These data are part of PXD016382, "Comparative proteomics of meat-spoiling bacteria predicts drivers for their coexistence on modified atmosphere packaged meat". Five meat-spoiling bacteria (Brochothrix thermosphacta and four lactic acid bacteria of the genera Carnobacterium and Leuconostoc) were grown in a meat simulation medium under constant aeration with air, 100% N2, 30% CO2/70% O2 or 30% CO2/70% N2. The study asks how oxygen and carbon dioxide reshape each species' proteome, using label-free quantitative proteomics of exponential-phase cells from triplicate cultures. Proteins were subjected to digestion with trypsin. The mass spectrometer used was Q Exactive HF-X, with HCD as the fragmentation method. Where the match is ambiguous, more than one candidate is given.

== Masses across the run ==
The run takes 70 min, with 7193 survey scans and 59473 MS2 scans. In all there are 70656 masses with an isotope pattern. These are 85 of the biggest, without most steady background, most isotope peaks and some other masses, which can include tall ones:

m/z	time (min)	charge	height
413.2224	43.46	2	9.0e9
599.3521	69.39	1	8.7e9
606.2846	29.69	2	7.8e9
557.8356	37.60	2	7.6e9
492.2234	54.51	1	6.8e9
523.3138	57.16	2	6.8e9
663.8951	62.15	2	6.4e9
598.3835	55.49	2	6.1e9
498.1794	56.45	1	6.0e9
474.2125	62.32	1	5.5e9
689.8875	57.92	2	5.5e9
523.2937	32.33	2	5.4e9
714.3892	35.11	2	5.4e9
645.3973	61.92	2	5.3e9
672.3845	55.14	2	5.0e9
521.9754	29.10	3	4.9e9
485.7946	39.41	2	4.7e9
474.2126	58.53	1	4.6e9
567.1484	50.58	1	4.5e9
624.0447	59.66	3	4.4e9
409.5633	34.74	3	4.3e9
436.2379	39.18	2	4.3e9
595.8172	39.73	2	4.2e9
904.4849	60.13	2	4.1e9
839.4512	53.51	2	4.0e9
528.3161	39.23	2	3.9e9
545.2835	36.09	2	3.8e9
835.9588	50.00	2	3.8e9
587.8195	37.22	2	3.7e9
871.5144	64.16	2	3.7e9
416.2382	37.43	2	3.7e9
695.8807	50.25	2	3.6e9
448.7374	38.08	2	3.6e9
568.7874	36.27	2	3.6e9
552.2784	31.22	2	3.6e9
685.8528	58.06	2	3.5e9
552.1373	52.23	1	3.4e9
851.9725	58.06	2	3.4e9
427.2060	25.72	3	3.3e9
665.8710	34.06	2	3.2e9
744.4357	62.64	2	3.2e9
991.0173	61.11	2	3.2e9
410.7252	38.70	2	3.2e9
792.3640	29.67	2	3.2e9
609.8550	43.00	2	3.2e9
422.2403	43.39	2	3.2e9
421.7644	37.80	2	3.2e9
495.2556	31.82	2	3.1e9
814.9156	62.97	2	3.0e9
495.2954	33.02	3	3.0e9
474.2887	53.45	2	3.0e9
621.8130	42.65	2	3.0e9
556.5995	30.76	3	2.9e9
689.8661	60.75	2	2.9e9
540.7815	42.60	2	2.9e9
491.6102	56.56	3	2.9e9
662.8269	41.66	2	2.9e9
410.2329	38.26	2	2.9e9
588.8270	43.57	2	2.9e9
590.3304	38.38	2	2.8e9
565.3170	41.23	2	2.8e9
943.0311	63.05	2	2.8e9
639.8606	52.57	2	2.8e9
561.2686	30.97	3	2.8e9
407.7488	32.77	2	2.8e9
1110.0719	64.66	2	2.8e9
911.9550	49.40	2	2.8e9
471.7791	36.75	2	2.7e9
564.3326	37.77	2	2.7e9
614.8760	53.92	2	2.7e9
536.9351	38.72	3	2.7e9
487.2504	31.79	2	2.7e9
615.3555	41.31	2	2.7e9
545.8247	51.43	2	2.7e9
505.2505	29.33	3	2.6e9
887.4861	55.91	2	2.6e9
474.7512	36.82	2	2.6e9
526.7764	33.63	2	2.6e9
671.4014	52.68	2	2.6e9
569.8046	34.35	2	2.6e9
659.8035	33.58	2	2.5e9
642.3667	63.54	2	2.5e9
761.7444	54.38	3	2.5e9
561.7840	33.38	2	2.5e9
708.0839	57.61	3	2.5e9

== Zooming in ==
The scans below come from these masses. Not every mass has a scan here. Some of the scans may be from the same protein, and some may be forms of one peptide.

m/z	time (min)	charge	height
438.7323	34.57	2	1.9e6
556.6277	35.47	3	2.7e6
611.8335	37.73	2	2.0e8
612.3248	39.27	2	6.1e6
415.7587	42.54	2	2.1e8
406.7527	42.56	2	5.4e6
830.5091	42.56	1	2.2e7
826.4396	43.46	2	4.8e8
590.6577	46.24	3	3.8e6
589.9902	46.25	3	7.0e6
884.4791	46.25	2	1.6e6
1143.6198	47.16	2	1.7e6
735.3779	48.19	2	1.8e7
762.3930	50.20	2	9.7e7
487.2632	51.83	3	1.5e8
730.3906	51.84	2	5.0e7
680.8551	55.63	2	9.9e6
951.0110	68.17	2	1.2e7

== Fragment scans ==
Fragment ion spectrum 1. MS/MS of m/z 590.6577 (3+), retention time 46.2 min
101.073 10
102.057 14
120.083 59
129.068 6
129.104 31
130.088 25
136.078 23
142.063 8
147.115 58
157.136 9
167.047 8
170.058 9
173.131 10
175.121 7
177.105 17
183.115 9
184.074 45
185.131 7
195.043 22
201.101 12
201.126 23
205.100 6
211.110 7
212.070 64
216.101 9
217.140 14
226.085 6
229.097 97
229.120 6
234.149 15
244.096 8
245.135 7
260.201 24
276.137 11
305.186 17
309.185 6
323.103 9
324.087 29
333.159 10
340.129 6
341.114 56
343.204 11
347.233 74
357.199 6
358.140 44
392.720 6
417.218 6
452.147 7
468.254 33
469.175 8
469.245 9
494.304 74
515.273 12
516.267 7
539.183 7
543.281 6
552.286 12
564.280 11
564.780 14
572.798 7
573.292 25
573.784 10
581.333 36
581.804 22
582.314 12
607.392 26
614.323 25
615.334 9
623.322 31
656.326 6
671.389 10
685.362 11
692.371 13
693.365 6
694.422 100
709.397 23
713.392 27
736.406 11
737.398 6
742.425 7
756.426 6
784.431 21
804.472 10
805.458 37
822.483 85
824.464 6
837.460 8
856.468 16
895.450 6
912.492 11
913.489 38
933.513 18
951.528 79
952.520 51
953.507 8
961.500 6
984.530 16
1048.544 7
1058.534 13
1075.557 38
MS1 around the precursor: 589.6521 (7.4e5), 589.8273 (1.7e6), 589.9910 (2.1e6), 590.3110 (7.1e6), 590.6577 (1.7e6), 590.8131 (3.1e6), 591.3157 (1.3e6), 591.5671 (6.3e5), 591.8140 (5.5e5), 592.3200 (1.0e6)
Labelled peaks:
101.07  imm Q
102.06  imm E
120.08  imm F
129.10  y1-18
130.09  y1-17
136.08  imm Y
147.12  y1
234.15  y2
276.14  internal AGF
305.19  y3
333.16  internal GFQ
357.20  b7^2+
392.72  b8^2+
468.25  y4
552.29  internal FQIY
581.33  y5
614.32  b6
692.37  y6-17
709.40  y6
713.39  b7
784.43  b8
837.46  b9-18
856.47  y7
912.49  b10
913.49  y8
984.53  y9
Proposed peptide: LGKAEDVAAGFQIYASK selected as M+2
Estimated confidence: 99%
Other candidates: nothing close

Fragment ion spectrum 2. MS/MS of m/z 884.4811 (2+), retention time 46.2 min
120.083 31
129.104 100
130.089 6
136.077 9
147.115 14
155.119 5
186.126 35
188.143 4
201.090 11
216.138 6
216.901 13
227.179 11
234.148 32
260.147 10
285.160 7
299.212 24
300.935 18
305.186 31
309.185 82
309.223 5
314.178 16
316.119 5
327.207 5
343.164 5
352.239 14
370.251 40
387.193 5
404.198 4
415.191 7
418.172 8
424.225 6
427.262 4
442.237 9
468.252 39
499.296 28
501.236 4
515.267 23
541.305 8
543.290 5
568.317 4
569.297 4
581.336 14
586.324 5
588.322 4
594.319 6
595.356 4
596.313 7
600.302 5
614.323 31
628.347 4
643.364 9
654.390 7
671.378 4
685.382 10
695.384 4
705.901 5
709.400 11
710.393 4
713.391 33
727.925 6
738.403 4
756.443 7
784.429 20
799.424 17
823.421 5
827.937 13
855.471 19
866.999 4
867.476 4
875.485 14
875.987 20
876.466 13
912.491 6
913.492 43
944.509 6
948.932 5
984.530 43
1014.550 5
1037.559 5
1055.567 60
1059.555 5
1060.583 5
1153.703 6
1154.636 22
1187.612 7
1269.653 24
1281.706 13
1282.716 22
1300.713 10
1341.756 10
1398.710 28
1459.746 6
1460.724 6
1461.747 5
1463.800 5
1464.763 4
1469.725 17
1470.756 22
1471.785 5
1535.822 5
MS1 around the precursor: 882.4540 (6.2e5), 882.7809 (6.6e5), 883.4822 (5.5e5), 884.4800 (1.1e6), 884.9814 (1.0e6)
Labelled peaks:
120.08  imm F
129.10  y1-18
130.09  y1-17
136.08  imm Y
147.12  y1
186.13  internal GK
201.09  internal AE
216.14  y2-18
234.15  y2
299.21  b3
305.19  y3
316.12  internal AED
352.24  b4-18
370.25  b4
404.20  internal AGFQ
415.19  internal AEDV
468.25  y4
499.30  b5
581.34  y5
586.32  a6
594.32  b12^2+
596.31  b6-18
614.32  b6
695.38  b7-18
709.40  y6
713.39  b7
784.43  b8
799.42  y15^2+
827.94  y16^2+
855.47  b9
875.49  parent-18^2+
875.99  parent-18^2+ 13C
912.49  b10
913.49  y8
984.53  y9
1037.56  y10-18
1055.57  y10
1059.56  b11
1154.64  y11
1187.61  b12
1269.65  y12
1300.71  b13
1398.71  y13
Proposed peptide: LGKAEDVAAGFQIYASK
Estimated confidence: 99%
Other candidates: nothing close

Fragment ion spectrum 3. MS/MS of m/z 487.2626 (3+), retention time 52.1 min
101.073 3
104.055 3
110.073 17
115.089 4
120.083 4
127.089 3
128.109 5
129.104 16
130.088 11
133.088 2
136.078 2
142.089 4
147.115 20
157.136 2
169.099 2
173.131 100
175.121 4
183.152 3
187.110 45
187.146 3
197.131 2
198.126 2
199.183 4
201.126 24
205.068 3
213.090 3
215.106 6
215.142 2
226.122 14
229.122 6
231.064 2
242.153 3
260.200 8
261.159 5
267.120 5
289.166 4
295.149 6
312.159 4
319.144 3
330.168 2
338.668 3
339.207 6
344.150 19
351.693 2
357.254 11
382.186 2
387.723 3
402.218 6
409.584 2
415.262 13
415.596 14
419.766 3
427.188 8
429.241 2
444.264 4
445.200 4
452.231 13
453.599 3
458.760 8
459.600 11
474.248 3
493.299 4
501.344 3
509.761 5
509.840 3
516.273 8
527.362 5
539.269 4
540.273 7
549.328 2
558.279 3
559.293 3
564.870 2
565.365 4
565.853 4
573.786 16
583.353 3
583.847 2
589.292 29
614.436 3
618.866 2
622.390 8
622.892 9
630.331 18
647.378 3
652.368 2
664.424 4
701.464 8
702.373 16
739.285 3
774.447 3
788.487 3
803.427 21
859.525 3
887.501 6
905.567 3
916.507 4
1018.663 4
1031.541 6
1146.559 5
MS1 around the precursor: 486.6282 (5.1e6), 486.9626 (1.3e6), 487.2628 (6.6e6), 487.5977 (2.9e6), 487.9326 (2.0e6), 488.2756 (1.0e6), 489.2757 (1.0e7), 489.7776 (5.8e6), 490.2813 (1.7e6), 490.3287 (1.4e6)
Labelled peaks:
110.07  imm H
136.08  imm Y
173.13  a2
175.12  y1
187.15  internal LT-28
197.13  internal LT-18
201.13  b2
215.14  internal LT
229.12  internal ID
231.06  internal DD
289.17  y2
295.15  y4^2+
330.17  internal DLT
344.15  internal IDD
351.69  y5^2+
402.22  y6^2+
429.24  b4
445.20  internal DDLT
452.23  y3
458.76  y7^2+
516.27  y8^2+
573.79  y9^2+
589.29  y4
630.33  y10^2+
702.37  y5
803.43  y6
916.51  y7
1031.54  y8
1146.56  y9
Proposed peptide: SIIDDLTIHYNR
Estimated confidence: 99%
Other candidates: nothing close
Probable second peptide in the scan: DVPQLIQHGLPLK (3+), giving y1 147.12, b2 215.11, y2 260.20, b3 312.16, y3 357.25, y5 527.36, y6 664.42, y8 905.57

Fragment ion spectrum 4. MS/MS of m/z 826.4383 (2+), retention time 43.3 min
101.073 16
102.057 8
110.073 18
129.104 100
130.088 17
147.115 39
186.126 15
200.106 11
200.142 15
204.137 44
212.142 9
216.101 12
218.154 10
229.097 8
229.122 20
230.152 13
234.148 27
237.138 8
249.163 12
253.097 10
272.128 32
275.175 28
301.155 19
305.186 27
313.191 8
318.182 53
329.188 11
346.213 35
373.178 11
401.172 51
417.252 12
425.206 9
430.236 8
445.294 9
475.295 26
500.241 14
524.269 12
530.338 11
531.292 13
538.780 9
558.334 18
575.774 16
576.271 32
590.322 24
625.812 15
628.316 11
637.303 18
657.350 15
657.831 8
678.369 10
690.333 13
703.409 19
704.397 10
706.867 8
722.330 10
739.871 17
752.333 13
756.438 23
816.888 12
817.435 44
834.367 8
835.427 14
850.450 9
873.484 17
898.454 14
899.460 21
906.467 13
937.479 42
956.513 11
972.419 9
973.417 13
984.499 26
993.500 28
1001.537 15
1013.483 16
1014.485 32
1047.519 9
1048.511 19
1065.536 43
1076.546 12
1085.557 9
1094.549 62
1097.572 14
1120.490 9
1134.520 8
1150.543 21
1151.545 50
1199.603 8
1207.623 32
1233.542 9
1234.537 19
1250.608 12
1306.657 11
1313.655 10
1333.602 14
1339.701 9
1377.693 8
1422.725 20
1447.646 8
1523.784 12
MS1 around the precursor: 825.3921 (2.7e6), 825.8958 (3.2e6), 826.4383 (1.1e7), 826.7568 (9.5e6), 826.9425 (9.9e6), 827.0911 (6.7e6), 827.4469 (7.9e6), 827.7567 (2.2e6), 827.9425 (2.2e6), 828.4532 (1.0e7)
Labelled peaks:
101.07  imm Q
129.10  y1-18
130.09  y1-17
147.12  y1
200.11  internal AGA
200.14  y2-18
212.14  b2-18
218.15  y2
230.15  b2
275.18  y3
329.19  y4-17
346.21  y4
430.24  internal TSQI
530.34  a5
538.78  b10^2+
558.33  b5
817.44  parent-18^2+
835.43  y8
906.47  y9
993.50  y10
1076.55  b10
1094.55  y11
1207.62  y12
1306.66  b12
1377.69  b13
1422.73  y14
1523.78  y15
Proposed peptide: KTSQITSAMQMVAGAK
Estimated confidence: 99%
Other candidates: nothing close

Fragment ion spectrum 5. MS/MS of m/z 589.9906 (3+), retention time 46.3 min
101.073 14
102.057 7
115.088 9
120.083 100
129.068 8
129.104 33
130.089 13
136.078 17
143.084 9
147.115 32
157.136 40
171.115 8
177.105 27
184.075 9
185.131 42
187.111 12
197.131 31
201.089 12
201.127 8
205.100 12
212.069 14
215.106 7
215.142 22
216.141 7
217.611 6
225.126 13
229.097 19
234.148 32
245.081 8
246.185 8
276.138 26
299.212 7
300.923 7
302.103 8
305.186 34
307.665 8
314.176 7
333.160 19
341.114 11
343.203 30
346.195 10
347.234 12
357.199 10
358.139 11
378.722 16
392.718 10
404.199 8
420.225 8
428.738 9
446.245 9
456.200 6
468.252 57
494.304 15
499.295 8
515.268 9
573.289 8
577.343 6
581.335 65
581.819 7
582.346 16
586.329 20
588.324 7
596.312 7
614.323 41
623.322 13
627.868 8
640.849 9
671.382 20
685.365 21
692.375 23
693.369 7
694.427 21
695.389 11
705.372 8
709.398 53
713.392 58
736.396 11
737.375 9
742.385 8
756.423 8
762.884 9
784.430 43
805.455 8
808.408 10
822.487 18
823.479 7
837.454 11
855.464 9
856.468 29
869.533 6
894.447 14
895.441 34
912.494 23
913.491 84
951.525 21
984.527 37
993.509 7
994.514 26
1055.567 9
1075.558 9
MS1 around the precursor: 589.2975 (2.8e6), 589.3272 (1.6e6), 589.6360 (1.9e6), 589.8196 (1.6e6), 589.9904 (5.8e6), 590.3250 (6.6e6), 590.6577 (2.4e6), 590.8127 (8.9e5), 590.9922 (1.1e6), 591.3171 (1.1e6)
Same neutral mass as scan 2, at another charge and at about the same time. Shared peaks include that scan's y2, y3, y4, y5, y6, y8, y9 and y10.
Labelled peaks:
101.07  imm Q
102.06  imm E
115.09  internal AA-28
120.08  imm F
129.07  internal AG
129.10  y1-18
130.09  y1-17
136.08  imm Y
143.08  internal AA
147.12  y1
171.12  b2
177.11  internal GF-28
187.11  internal DV-28
201.09  internal AE
205.10  internal GF
215.11  internal DV
234.15  y2
245.08  internal ED
276.14  internal FQ
299.21  b3
305.19  y3
307.67  b6^2+
333.16  internal GFQ
346.20  y6-18^2+
357.20  b7^2+
392.72  b8^2+
404.20  internal AGFQ
420.23  y7-17^2+
428.74  y7^2+
446.25  internal GFQI
468.25  y4
499.30  b5
581.34  y5
586.33  a6
596.31  b6-18
614.32  b6
692.38  y6-17
709.40  y6
713.39  b7
784.43  b8
837.45  b9-18
855.46  b9
856.47  y7
912.49  b10
913.49  y8
984.53  y9
1055.57  y10
Proposed peptide: LGKAEDVAAGFQIYASK
Estimated confidence: 99%
Other candidates: nothing close
Probable second peptide in the scan: NNEQSLFSIK (2+), giving b2 229.10, y3 347.23, b3 358.14, y4 494.30, y6 694.43, y7 822.49, y8 951.53

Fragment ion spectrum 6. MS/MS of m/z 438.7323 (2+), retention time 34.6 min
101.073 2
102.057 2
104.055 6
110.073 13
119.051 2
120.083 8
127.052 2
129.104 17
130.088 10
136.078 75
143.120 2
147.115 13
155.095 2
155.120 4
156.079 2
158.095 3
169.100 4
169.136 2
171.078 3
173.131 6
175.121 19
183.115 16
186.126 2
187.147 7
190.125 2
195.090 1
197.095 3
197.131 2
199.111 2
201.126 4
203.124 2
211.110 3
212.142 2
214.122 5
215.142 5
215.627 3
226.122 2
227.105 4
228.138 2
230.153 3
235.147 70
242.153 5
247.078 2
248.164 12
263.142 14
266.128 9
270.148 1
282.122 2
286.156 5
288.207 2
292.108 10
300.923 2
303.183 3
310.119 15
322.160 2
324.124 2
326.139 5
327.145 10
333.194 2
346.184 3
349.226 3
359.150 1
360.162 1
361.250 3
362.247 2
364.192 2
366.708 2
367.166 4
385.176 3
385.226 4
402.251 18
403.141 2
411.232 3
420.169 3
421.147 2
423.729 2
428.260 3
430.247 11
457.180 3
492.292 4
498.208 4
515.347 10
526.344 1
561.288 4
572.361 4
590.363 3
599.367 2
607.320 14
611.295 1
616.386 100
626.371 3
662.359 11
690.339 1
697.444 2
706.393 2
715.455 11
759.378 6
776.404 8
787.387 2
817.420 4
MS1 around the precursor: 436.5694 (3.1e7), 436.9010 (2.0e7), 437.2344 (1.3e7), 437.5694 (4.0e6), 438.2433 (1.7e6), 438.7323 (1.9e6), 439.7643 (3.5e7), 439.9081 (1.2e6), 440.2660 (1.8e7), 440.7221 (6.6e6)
Labelled peaks:
104.06  imm M
129.10  y1-18
130.09  y1-17
147.12  y1
171.08  b2
230.15  y2-18
242.15  a3
248.16  y2
270.15  b3
361.25  y3
367.17  b4-18
385.18  b4
492.29  y4
498.21  b5-18
607.32  y5
611.30  b6-18
706.39  y6
Proposed peptide: ST(-18.01)VDMITK
Estimated confidence: 20%
Other candidates: S(-18.01)TVDMITK [15%]; other [65%]

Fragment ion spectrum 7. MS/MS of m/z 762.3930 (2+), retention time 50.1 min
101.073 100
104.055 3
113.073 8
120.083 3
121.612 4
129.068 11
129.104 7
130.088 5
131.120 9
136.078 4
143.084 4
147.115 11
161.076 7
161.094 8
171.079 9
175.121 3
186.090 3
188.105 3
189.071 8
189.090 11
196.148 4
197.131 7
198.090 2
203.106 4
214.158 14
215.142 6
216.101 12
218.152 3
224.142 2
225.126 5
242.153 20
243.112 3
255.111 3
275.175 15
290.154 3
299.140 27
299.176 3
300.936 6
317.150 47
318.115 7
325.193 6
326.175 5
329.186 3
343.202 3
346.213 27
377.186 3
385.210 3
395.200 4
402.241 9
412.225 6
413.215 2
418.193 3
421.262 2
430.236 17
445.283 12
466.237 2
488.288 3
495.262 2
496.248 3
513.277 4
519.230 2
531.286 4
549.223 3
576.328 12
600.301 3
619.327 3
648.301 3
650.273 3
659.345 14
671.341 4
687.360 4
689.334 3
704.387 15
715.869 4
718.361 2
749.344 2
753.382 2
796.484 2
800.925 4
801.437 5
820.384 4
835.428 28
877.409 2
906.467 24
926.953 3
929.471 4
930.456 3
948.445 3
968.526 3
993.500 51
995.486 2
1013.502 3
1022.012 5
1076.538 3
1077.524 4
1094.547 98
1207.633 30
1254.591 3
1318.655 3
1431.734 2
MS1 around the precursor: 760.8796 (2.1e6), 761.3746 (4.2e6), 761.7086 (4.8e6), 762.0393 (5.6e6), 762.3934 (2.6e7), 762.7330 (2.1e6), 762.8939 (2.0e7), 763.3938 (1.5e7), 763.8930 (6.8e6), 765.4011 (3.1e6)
Relative to scan 4, the neutral mass is about 128.09 Da lighter. Recurring here: scan 4's y2, y3, y4, y8, y9, y10, y11 and y12. Shifted by that mass: that scan's b5 to 430.24 (b4 here).
Labelled peaks:
101.07  imm Q
104.06  imm M
129.07  internal AG
129.10  y1-18
130.09  y1-17
147.12  y1
161.09  a2
171.08  b2-18
188.11  internal SQ-28
189.09  b2
197.13  internal IT-18
198.09  internal SQ-18
214.16  internal QI-28
215.14  internal IT
216.10  internal SQ
218.15  y2
242.15  internal QI
275.18  y3
299.14  b3-18
299.18  internal VAGA
317.15  b3
325.19  internal QIT-18
329.19  y4-17
343.20  internal QIT
346.21  y4
402.24  a4
412.23  b4-18
430.24  b4
445.28  y5
513.28  b5-18
531.29  b5
576.33  y6
659.35  y13-18^2+
671.34  b7-18
687.36  y7-17
704.39  y7
753.38  parent-18^2+
835.43  y8
906.47  y9
930.46  b9-18
993.50  y10
1076.54  y11-18
1077.52  y11-17
1094.55  y11
1207.63  y12
Proposed peptide: TSQITSAMQMVAGAK
Estimated confidence: 99%
Other candidates: nothing close

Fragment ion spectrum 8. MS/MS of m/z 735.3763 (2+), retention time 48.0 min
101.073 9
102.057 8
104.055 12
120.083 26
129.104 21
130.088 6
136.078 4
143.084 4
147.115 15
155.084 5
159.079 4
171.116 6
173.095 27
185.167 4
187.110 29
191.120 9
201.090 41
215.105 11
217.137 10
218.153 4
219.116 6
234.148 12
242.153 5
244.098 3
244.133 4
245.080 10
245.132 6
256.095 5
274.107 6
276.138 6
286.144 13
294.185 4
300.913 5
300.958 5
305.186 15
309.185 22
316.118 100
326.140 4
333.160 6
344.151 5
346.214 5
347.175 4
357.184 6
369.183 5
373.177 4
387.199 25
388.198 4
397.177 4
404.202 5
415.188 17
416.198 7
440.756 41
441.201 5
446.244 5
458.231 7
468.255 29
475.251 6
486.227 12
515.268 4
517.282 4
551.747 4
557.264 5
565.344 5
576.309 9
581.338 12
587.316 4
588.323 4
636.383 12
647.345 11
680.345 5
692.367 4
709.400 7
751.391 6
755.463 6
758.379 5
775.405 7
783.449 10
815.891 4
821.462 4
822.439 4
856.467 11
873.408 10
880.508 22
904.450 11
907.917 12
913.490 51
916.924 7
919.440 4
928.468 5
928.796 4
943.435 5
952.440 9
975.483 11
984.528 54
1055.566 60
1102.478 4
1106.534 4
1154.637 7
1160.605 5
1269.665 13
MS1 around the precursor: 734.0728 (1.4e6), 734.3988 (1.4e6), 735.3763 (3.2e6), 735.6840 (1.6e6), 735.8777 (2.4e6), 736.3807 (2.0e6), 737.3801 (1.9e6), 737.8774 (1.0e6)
Compared with scan 2, this peptide measures about 298.21 Da lighter. The peaks in common include that scan's y4, y5, y6, y8, y9, y10, y11 and y12. Shifted by that mass: scan 2's b5 to 201.09 (b2 here), b6 to 316.12 (b3 here), b7 to 415.19 (b4 here), b8 to 486.23 (b5 here), b9 to 557.26 (b6 here).
Labelled peaks:
101.07  imm Q
102.06  imm E
120.08  imm F
129.10  y1-18
130.09  y1-17
136.08  imm Y
143.08  internal AA
147.12  y1
159.08  internal AS
171.12  internal VA
173.10  a2
187.11  internal DV-28
201.09  b2
215.11  internal DV
234.15  y2
242.15  internal QI
245.08  internal ED
276.14  internal FQ
286.14  internal DVA
305.19  y3
316.12  b3
326.14  internal EDV-18
333.16  internal GFQ
344.15  internal EDV
357.18  internal DVAA
397.18  b4-18
404.20  internal AGFQ
415.19  b4
446.24  internal GFQI
458.23  a5
468.26  y4
486.23  b5
557.26  b6
581.34  y5
692.37  y6-17
709.40  y6
856.47  y7
913.49  y8
984.53  y9
1055.57  y10
1154.64  y11
1269.67  y12
Proposed peptide: AEDVAAGFQIYASK
Estimated confidence: 99%
Other candidates: nothing close
Probable second peptide in the scan: AFQSVSSFDGAMAEQATEQAK (3+), giving y2 218.15, b2 219.12, y3 346.21, b3 347.18, y5 576.31, y6 647.35, y7 775.41, y8 904.45, y9 975.48, y10 1106.53

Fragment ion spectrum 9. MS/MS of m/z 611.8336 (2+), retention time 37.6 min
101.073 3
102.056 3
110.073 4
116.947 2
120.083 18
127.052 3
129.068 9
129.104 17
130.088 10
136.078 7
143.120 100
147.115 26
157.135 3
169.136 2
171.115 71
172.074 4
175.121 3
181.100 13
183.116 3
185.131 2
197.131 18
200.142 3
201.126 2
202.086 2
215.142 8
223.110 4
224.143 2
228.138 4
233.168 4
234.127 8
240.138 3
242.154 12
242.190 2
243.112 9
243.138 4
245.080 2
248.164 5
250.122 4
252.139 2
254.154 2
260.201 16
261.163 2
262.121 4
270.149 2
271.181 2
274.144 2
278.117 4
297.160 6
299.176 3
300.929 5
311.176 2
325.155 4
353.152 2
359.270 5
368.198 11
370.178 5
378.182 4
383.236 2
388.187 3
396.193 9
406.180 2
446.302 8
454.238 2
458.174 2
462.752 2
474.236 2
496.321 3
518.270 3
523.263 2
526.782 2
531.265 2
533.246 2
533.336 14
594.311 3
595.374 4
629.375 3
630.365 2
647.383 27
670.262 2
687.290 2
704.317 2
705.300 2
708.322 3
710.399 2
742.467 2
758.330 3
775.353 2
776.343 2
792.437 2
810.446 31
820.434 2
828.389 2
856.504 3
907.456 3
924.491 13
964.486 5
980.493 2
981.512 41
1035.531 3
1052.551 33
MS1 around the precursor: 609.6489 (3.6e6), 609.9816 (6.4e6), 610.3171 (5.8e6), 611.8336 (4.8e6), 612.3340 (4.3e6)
Labelled peaks:
101.07  internal AG-28
129.07  internal AG
129.10  y1-18
130.09  y1-17
136.08  imm Y
143.12  a2
147.12  y1
157.14  internal LA-28
171.12  b2
172.07  internal GN
185.13  internal LA
202.09  internal NS
224.14  b3-18
242.15  b3
242.19  y2-18
243.11  internal AGN
250.12  internal NY-28
260.20  y2
271.18  a4
274.14  internal SSV
278.12  internal NY
299.18  b4
359.27  y3
388.19  internal NSSV
396.19  b5-17
406.18  internal AGNY
446.30  y4
454.24  y8-17^2+
462.75  y8^2+
518.27  y10-17^2+
526.78  y10^2+
533.34  y5
629.38  y6-18
647.38  y6
792.44  y7-18
810.45  y7
907.46  y8-17
924.49  y8
964.49  y9-17
981.51  y9
1035.53  y10-17
1052.55  y10
Proposed peptide: GLAGNYNSSVIK
Estimated confidence: 99%
Other candidates: nothing close

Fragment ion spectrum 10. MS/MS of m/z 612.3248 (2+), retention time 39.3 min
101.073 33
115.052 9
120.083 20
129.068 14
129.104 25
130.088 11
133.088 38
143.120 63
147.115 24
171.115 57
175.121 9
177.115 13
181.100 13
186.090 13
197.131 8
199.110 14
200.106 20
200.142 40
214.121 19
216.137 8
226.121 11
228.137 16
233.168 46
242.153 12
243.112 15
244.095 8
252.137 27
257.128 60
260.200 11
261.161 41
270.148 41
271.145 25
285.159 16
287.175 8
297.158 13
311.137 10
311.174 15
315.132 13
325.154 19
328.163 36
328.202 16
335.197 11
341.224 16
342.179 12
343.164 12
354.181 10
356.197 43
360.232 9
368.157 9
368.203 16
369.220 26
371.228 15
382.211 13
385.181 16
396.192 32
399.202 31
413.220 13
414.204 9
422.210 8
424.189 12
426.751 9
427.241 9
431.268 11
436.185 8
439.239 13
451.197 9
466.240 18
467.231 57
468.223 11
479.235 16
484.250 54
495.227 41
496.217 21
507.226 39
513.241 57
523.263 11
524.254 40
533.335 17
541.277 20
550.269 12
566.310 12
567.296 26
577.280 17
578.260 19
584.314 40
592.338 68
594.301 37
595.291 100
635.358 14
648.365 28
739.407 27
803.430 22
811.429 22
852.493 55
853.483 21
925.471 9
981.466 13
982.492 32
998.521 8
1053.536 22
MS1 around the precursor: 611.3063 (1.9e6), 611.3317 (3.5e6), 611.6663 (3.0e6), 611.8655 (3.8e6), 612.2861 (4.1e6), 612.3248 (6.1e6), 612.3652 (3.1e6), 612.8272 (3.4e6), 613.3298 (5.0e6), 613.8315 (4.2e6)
Against scan 9, the neutral mass is about 0.98 Da heavier. Recurring here: that scan's b2, b3, y1, y2 and y5. Shifted by that mass: that scan's y6 to 648.37, y7 to 811.43, y8 to 925.47, y9 to 982.49, y10 to 1053.54.
Labelled peaks:
129.10  y1-18
130.09  y1-17
143.12  a2
147.12  y1
171.12  b2
242.15  b3
260.20  y2
396.19  b5-17
413.22  b5
533.34  y5
648.37  y6
811.43  y7
925.47  y8
982.49  y9
1053.54  y10
Proposed peptide: GLAGNYN(+0.98)SSVIK
Estimated confidence: 99%
Other candidates: nothing close

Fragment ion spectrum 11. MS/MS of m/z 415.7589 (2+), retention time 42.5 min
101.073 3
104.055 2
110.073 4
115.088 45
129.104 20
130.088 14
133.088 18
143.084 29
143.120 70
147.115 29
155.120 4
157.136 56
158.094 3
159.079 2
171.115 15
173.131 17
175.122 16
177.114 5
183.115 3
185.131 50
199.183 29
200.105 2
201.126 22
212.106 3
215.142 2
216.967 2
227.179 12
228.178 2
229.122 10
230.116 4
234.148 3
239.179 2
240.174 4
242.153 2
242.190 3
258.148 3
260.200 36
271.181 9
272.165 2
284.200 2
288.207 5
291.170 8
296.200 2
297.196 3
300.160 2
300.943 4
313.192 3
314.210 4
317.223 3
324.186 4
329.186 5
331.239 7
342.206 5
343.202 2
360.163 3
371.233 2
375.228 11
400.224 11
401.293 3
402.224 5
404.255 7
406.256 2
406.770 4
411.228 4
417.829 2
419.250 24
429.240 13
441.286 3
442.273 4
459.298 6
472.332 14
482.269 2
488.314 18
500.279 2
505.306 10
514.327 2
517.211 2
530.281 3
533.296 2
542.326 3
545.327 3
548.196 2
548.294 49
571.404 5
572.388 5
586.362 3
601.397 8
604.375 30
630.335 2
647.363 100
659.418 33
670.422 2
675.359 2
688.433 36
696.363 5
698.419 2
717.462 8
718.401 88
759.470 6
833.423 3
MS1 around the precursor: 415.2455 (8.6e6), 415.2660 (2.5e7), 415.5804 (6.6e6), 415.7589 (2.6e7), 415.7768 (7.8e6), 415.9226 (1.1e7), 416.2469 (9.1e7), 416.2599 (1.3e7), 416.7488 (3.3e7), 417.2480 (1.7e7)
Labelled peaks:
115.09  a2
129.10  y1-18
130.09  y1-17
143.08  b2
147.12  y1
212.11  b3-18
230.12  b3
242.19  y2-18
260.20  y2
272.17  internal ASL
296.20  internal SLI-18
314.21  internal SLI
342.21  internal LID
343.20  b4
371.23  y7-18^2+
375.23  y3
429.24  internal SLID
488.31  y4
601.40  y5
670.42  y6-18
688.43  y6
759.47  y7
Proposed peptide: AASLIDIK
Estimated confidence: 99%
Other candidates: nothing close
Probable second peptide in the scan: IAVEMLR (2+), giving y1 175.12, b2 185.13, b3 284.20, y2 288.21, y3 419.25, y4 548.29, y5 647.36, y6 718.40

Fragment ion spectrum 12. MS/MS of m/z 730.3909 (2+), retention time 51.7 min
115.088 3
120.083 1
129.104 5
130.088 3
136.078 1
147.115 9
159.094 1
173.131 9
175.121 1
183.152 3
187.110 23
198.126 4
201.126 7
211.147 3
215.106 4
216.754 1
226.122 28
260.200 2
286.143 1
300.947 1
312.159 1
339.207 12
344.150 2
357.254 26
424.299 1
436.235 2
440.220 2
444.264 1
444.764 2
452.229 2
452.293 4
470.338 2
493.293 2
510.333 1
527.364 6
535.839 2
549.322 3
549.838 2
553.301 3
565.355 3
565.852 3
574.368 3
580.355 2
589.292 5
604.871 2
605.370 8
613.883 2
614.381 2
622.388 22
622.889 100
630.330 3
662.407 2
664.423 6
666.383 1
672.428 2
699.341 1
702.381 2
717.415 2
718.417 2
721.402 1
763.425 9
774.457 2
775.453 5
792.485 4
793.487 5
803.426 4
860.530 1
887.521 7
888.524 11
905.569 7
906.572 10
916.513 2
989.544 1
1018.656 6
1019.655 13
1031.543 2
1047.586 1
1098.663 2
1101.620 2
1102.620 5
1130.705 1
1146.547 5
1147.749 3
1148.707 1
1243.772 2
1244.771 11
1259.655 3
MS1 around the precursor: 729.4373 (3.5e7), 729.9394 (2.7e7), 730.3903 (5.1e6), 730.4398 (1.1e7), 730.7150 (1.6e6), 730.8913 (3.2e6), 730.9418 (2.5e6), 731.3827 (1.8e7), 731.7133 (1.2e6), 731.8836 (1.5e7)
The same neutral mass as scan 3, at another charge and at about the same time. Recurring here: that scan's y1, y3, y4, y5, y6, y7, y8 and y10^2+.
Labelled peaks:
136.08  imm Y
173.13  a2
175.12  y1
201.13  b2
452.23  y3
589.29  y4
630.33  y10^2+
702.38  y5
803.43  y6
916.51  y7
1031.54  y8
1259.66  y10
Proposed peptide: SIIDDLTIHYNR
Estimated confidence: 90%
Other candidates: nothing close
Probable second peptide in the scan: DVPQLIQHGLPLK (2+), giving y1 147.12, b2 215.11, y2 260.20, b3 312.16, y3 357.25, b4 440.22, y4 470.34, y5 527.36, b5 553.30, y6 664.42, y7 792.49, y8 905.57, y9 1018.66, b10 1101.62, y11 1243.77

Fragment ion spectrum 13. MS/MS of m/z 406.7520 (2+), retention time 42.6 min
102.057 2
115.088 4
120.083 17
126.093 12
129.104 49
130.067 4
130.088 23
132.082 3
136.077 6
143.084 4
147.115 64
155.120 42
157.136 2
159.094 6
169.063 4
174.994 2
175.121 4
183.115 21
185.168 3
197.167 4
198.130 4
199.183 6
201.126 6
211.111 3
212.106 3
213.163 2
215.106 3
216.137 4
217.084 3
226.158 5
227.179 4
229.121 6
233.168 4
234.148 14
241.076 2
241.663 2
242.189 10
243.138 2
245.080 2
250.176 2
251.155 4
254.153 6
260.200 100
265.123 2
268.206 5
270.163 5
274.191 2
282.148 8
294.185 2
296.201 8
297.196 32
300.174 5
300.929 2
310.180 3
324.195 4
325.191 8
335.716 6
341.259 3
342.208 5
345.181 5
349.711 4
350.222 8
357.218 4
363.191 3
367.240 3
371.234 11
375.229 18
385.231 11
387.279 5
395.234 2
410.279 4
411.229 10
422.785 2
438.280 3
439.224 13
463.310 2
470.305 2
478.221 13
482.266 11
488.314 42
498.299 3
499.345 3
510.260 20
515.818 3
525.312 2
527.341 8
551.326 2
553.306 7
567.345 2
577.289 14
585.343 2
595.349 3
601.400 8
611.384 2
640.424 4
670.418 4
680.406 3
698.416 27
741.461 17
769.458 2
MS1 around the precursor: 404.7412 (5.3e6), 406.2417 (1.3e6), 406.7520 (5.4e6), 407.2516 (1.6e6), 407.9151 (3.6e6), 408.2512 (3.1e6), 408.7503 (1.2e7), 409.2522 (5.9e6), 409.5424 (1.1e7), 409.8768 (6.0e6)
Compared with scan 11, the neutral mass is about 18.01 Da lighter. Shared peaks include that scan's b2, y1, y2, y3, y4 and y5. Moved by the same mass: scan 11's b3 to 212.11, b4 to 325.19, y6 to 670.42, y7 to 741.46.
Labelled peaks:
115.09  a2
129.10  y1-18
130.09  y1-17
143.08  b2
147.12  y1
212.11  b3
242.19  y2-18
254.15  internal AS(-18.01)L
260.20  y2
296.20  internal S(-18.01)LI
297.20  a4
325.19  b4
335.72  y6^2+
342.21  internal LID
357.22  y3-18
367.24  internal AS(-18.01)LI
371.23  y7^2+
375.23  y3
410.28  a5
411.23  internal S(-18.01)LID
438.28  b5
470.31  y4-18
488.31  y4
525.31  a6
553.31  b6
601.40  y5
670.42  y6
741.46  y7
Proposed peptide: AAS(-18.01)LIDIK
Estimated confidence: 90%
Other candidates: nothing close

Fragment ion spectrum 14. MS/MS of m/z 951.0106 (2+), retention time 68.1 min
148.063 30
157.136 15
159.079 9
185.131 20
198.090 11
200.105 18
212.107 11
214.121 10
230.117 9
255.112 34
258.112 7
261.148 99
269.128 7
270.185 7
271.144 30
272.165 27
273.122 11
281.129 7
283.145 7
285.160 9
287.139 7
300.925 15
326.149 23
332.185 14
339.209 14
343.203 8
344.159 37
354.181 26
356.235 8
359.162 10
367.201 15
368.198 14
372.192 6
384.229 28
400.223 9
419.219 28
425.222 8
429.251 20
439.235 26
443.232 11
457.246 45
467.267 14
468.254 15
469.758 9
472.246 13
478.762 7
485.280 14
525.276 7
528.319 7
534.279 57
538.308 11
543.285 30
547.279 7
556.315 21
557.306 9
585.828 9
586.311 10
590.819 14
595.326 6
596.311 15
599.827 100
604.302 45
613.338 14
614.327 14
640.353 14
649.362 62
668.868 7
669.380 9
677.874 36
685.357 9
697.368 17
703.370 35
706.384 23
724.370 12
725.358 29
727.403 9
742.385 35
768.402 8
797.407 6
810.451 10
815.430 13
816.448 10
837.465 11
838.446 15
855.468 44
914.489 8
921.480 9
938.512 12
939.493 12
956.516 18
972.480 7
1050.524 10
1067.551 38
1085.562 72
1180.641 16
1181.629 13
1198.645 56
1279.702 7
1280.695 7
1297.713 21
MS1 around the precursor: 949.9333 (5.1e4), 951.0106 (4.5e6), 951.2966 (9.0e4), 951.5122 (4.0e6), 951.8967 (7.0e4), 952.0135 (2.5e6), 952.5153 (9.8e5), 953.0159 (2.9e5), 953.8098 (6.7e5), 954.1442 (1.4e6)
Labelled peaks:
148.06  y1
157.14  internal AI-28
159.08  internal AS
185.13  internal AI
200.11  b2
212.11  internal TQ-18
214.12  internal VGG
230.12  internal TQ
258.11  internal QE
261.15  y2
270.19  internal IVG
271.14  b3
272.17  internal SAL
273.12  internal GGAS
285.16  internal VGGA
287.14  internal GASA
332.19  y3
343.20  internal ITQ
356.24  a4
359.16  internal TQE
367.20  b4-17
384.23  b4
419.22  y4
467.27  b5-18
468.25  b5-17
472.25  y5-18
485.28  b5
547.28  y6
595.33  b6-18
596.31  b6-17
604.30  y7
613.34  b6
685.36  y8-18
703.37  y8
724.37  b7-18
725.36  b7-17
742.39  b7
837.47  b8-18
838.45  b8-17
855.47  b8
938.51  b9-18
939.49  b9-17
956.52  b9
1067.55  b10-18
1085.56  b10
1180.64  b11-18
1181.63  b11-17
1198.65  b11
1279.70  b12-18
1280.70  b12-17
1297.71  b12
Proposed peptide: QAAITQEITEIVGGASALE
Estimated confidence: 99%
Other candidates: nothing close

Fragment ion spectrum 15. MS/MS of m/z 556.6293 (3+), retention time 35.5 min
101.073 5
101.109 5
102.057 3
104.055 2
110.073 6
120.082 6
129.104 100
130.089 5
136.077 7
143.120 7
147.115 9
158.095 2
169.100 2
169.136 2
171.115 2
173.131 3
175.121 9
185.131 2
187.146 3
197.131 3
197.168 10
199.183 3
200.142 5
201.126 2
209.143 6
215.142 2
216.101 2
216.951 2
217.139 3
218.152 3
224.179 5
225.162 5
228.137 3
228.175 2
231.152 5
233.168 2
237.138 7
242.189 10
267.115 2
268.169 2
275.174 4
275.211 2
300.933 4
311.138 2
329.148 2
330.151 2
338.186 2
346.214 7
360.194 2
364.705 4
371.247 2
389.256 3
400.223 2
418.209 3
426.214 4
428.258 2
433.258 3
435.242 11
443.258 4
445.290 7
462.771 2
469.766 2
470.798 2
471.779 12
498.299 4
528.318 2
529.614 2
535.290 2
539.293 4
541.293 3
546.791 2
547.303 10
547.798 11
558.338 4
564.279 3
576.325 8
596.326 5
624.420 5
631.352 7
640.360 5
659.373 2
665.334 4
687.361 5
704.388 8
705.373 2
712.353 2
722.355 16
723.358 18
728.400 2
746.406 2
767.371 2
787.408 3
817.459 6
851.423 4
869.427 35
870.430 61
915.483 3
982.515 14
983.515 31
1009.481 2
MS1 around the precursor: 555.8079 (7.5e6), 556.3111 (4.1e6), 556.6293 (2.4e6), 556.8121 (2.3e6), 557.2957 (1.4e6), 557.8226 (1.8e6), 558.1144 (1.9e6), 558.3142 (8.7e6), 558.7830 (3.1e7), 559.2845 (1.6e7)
Against scan 4, this peptide measures about 16.00 Da heavier. Recurring here: that scan's b5, y1, y2, y3 and y4. Moved by the same mass: that scan's y8 to 851.42, y10 to 1009.48.
Labelled peaks:
101.07  imm Q
101.11  a1
104.06  imm M
129.10  y1-18
130.09  y1-17
147.12  y1
200.14  y2-18
201.13  y2-17
218.15  y2
275.17  y3
346.21  y4
364.71  b7-18^2+
400.22  b8-18^2+
426.21  y8^2+
428.26  y5-17
445.29  y5
535.29  parent-64^3+
541.29  b5-17
558.34  b5
576.33  y6
659.37  b6
687.36  y7-17
704.39  y7
728.40  b7-18
746.41  b7
817.46  b8
851.42  y8
1009.48  y10
Proposed peptide: KTSQITSAM(+15.99)QMVAGAK
Estimated confidence: 90%
Other candidates: nothing close
Probable second peptide in the scan: KLFGTEPYR (2+), giving y1 175.12, b2 242.19, y2 338.19, b3 389.26, y3 435.24, y5 665.33, y6 722.36, y7 869.43, y8 982.52

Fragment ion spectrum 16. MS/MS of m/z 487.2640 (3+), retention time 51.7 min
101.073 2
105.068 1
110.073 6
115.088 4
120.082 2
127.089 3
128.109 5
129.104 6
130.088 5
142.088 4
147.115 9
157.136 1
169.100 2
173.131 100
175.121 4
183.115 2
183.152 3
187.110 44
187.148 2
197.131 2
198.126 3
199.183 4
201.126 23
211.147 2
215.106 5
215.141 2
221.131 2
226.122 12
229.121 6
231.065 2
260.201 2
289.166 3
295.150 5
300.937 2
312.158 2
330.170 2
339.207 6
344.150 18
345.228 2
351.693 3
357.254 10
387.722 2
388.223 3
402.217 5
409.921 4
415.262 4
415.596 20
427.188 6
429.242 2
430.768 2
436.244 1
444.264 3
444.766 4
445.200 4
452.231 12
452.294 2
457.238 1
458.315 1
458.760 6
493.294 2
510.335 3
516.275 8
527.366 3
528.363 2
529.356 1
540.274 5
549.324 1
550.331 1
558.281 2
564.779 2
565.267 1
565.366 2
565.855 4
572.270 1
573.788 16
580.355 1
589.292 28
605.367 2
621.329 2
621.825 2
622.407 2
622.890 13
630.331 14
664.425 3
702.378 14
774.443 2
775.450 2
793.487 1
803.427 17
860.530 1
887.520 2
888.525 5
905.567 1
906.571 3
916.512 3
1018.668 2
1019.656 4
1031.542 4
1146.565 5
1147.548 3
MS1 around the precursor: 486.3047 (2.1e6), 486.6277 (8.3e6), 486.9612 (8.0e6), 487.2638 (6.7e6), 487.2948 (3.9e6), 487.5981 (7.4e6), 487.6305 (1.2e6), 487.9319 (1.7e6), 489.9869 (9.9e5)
The same neutral mass as scan 12, at another charge and at about the same time. Recurring here: that scan's y1, y3, y4, y5, y6, y7, y8 and y10^2+.
Labelled peaks:
110.07  imm H
173.13  a2
175.12  y1
183.12  b2-18
187.15  internal LT-28
197.13  internal LT-18
201.13  b2
215.14  internal LT
229.12  internal ID
231.07  internal DD
289.17  y2
295.15  y4^2+
330.17  internal DLT
344.15  internal IDD
351.69  y5^2+
402.22  y6^2+
429.24  b4
445.20  internal DDLT
452.23  y3
457.24  internal IIDD
458.76  y7^2+
516.28  y8^2+
564.78  y9-18^2+
572.27  y4-17
573.79  y9^2+
589.29  y4
621.33  y10-18^2+
621.83  y10-18^2+ 13C
630.33  y10^2+
702.38  y5
803.43  y6
916.51  y7
1031.54  y8
1146.57  y9
Proposed peptide: SIIDDLTIHYNR
Estimated confidence: 99%
Other candidates: nothing close
Probable second peptide in the scan: DVPQLIQHGLPLK (3+), giving y1 147.12, b2 215.11, y2 260.20, b3 312.16, y3 357.25, y5 527.37, y6 664.43, y8 905.57

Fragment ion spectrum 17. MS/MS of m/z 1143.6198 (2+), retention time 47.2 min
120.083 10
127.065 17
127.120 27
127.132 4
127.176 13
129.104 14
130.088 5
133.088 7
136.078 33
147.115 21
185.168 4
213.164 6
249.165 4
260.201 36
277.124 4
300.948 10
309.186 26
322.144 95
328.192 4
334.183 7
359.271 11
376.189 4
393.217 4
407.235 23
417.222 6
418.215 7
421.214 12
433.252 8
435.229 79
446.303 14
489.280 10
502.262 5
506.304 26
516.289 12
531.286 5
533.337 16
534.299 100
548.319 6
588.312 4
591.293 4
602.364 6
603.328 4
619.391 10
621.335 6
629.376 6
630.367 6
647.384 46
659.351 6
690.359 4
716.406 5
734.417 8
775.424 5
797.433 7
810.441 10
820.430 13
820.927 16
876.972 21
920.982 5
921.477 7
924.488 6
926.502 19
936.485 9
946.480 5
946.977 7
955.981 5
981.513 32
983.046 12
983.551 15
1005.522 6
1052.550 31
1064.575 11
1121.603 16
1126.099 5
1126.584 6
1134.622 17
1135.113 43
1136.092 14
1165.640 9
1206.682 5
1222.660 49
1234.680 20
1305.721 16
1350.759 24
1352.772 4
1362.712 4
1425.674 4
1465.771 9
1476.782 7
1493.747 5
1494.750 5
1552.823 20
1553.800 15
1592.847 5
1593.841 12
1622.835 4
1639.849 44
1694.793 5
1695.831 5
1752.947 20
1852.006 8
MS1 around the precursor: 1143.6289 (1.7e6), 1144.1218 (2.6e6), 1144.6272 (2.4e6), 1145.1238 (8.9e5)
Against scan 9, the neutral mass is about 1063.57 Da heavier. Recurring here: scan 9's y2, y3, y4, y5, y7, y8, y9 and y10. Moved by the same mass: scan 9's b2 to 1234.68 (b12 here), b3 to 1305.72 (b13 here).
Labelled peaks:
129.10  y1-18
130.09  y1-17
136.08  imm Y
147.12  y1
185.17  internal IV-28
213.16  internal IV
260.20  y2
322.14  b3
334.18  internal GYI
359.27  y3
407.24  a4
417.22  b4-18
433.25  internal GYIV
435.23  b4
446.30  y4
506.30  a5
516.29  b5-18
533.34  y5
534.30  b5
619.39  a6
629.38  b6-18
647.38  b6
716.41  b7-18
734.42  b7
810.44  y7
820.43  b16^2+
820.93  b16^2+ 13C
876.97  y17^2+
924.49  y8
926.50  y18^2+
936.49  b9
955.98  b19-17^2+
981.51  y9
983.05  y19^2+
983.55  y19^2+ 13C
1052.55  y10
1064.58  b10
1121.60  b11
1134.62  parent-18^2+
1135.11  parent-17^2+
1165.64  y11
1206.68  a12
1222.66  y12
1234.68  b12
1305.72  b13
1350.76  y13
1465.77  y14
1476.78  b15
1552.82  y15
1622.84  b16-17
1639.85  b16
1752.95  y17
1852.01  y18
Proposed peptide: TGYIVISSDKGLAGNYNSSVIK
Estimated confidence: 99%
Other candidates: nothing close

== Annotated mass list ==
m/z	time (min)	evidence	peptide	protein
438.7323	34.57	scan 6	ST(-18.01)VDMITK (only a guess)	atpG, if the peptide is right
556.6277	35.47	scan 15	KTSQITSAM(+15.99)QMVAGAK	atpG
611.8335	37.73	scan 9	GLAGNYNSSVIK	atpG
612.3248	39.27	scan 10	GLAGNYN(+0.98)SSVIK	atpG
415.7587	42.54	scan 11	AASLIDIK	atpG
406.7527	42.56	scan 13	AAS(-18.01)LIDIK	atpG
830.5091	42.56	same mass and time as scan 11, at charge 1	AASLIDIK	atpG
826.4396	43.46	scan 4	KTSQITSAMQMVAGAK	atpG
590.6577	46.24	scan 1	LGKAEDVAAGFQIYASK selected as M+2	atpG
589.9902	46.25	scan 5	LGKAEDVAAGFQIYASK	atpG
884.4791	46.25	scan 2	LGKAEDVAAGFQIYASK	atpG
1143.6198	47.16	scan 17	TGYIVISSDKGLAGNYNSSVIK	atpG
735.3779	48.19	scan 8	AEDVAAGFQIYASK	atpG
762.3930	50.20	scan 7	TSQITSAMQMVAGAK	atpG
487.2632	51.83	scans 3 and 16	SIIDDLTIHYNR	atpG
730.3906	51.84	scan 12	SIIDDLTIHYNR	atpG
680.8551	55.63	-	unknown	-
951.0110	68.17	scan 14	QAAITQEITEIVGGASALE	atpG

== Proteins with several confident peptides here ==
- Scans 1, 2, 3, 4, 5, 7, 8, 9, 10, 11, 12, 13, 14, 15, 16 and 17: 9 peptides of ATP synthase gamma chain (atpG, A0AAW8R6J2). These scans cover residues 2-9, 17-49, 93-114, 273-284 and 287-305 of its 305 residues. Scan 6 may belong here too.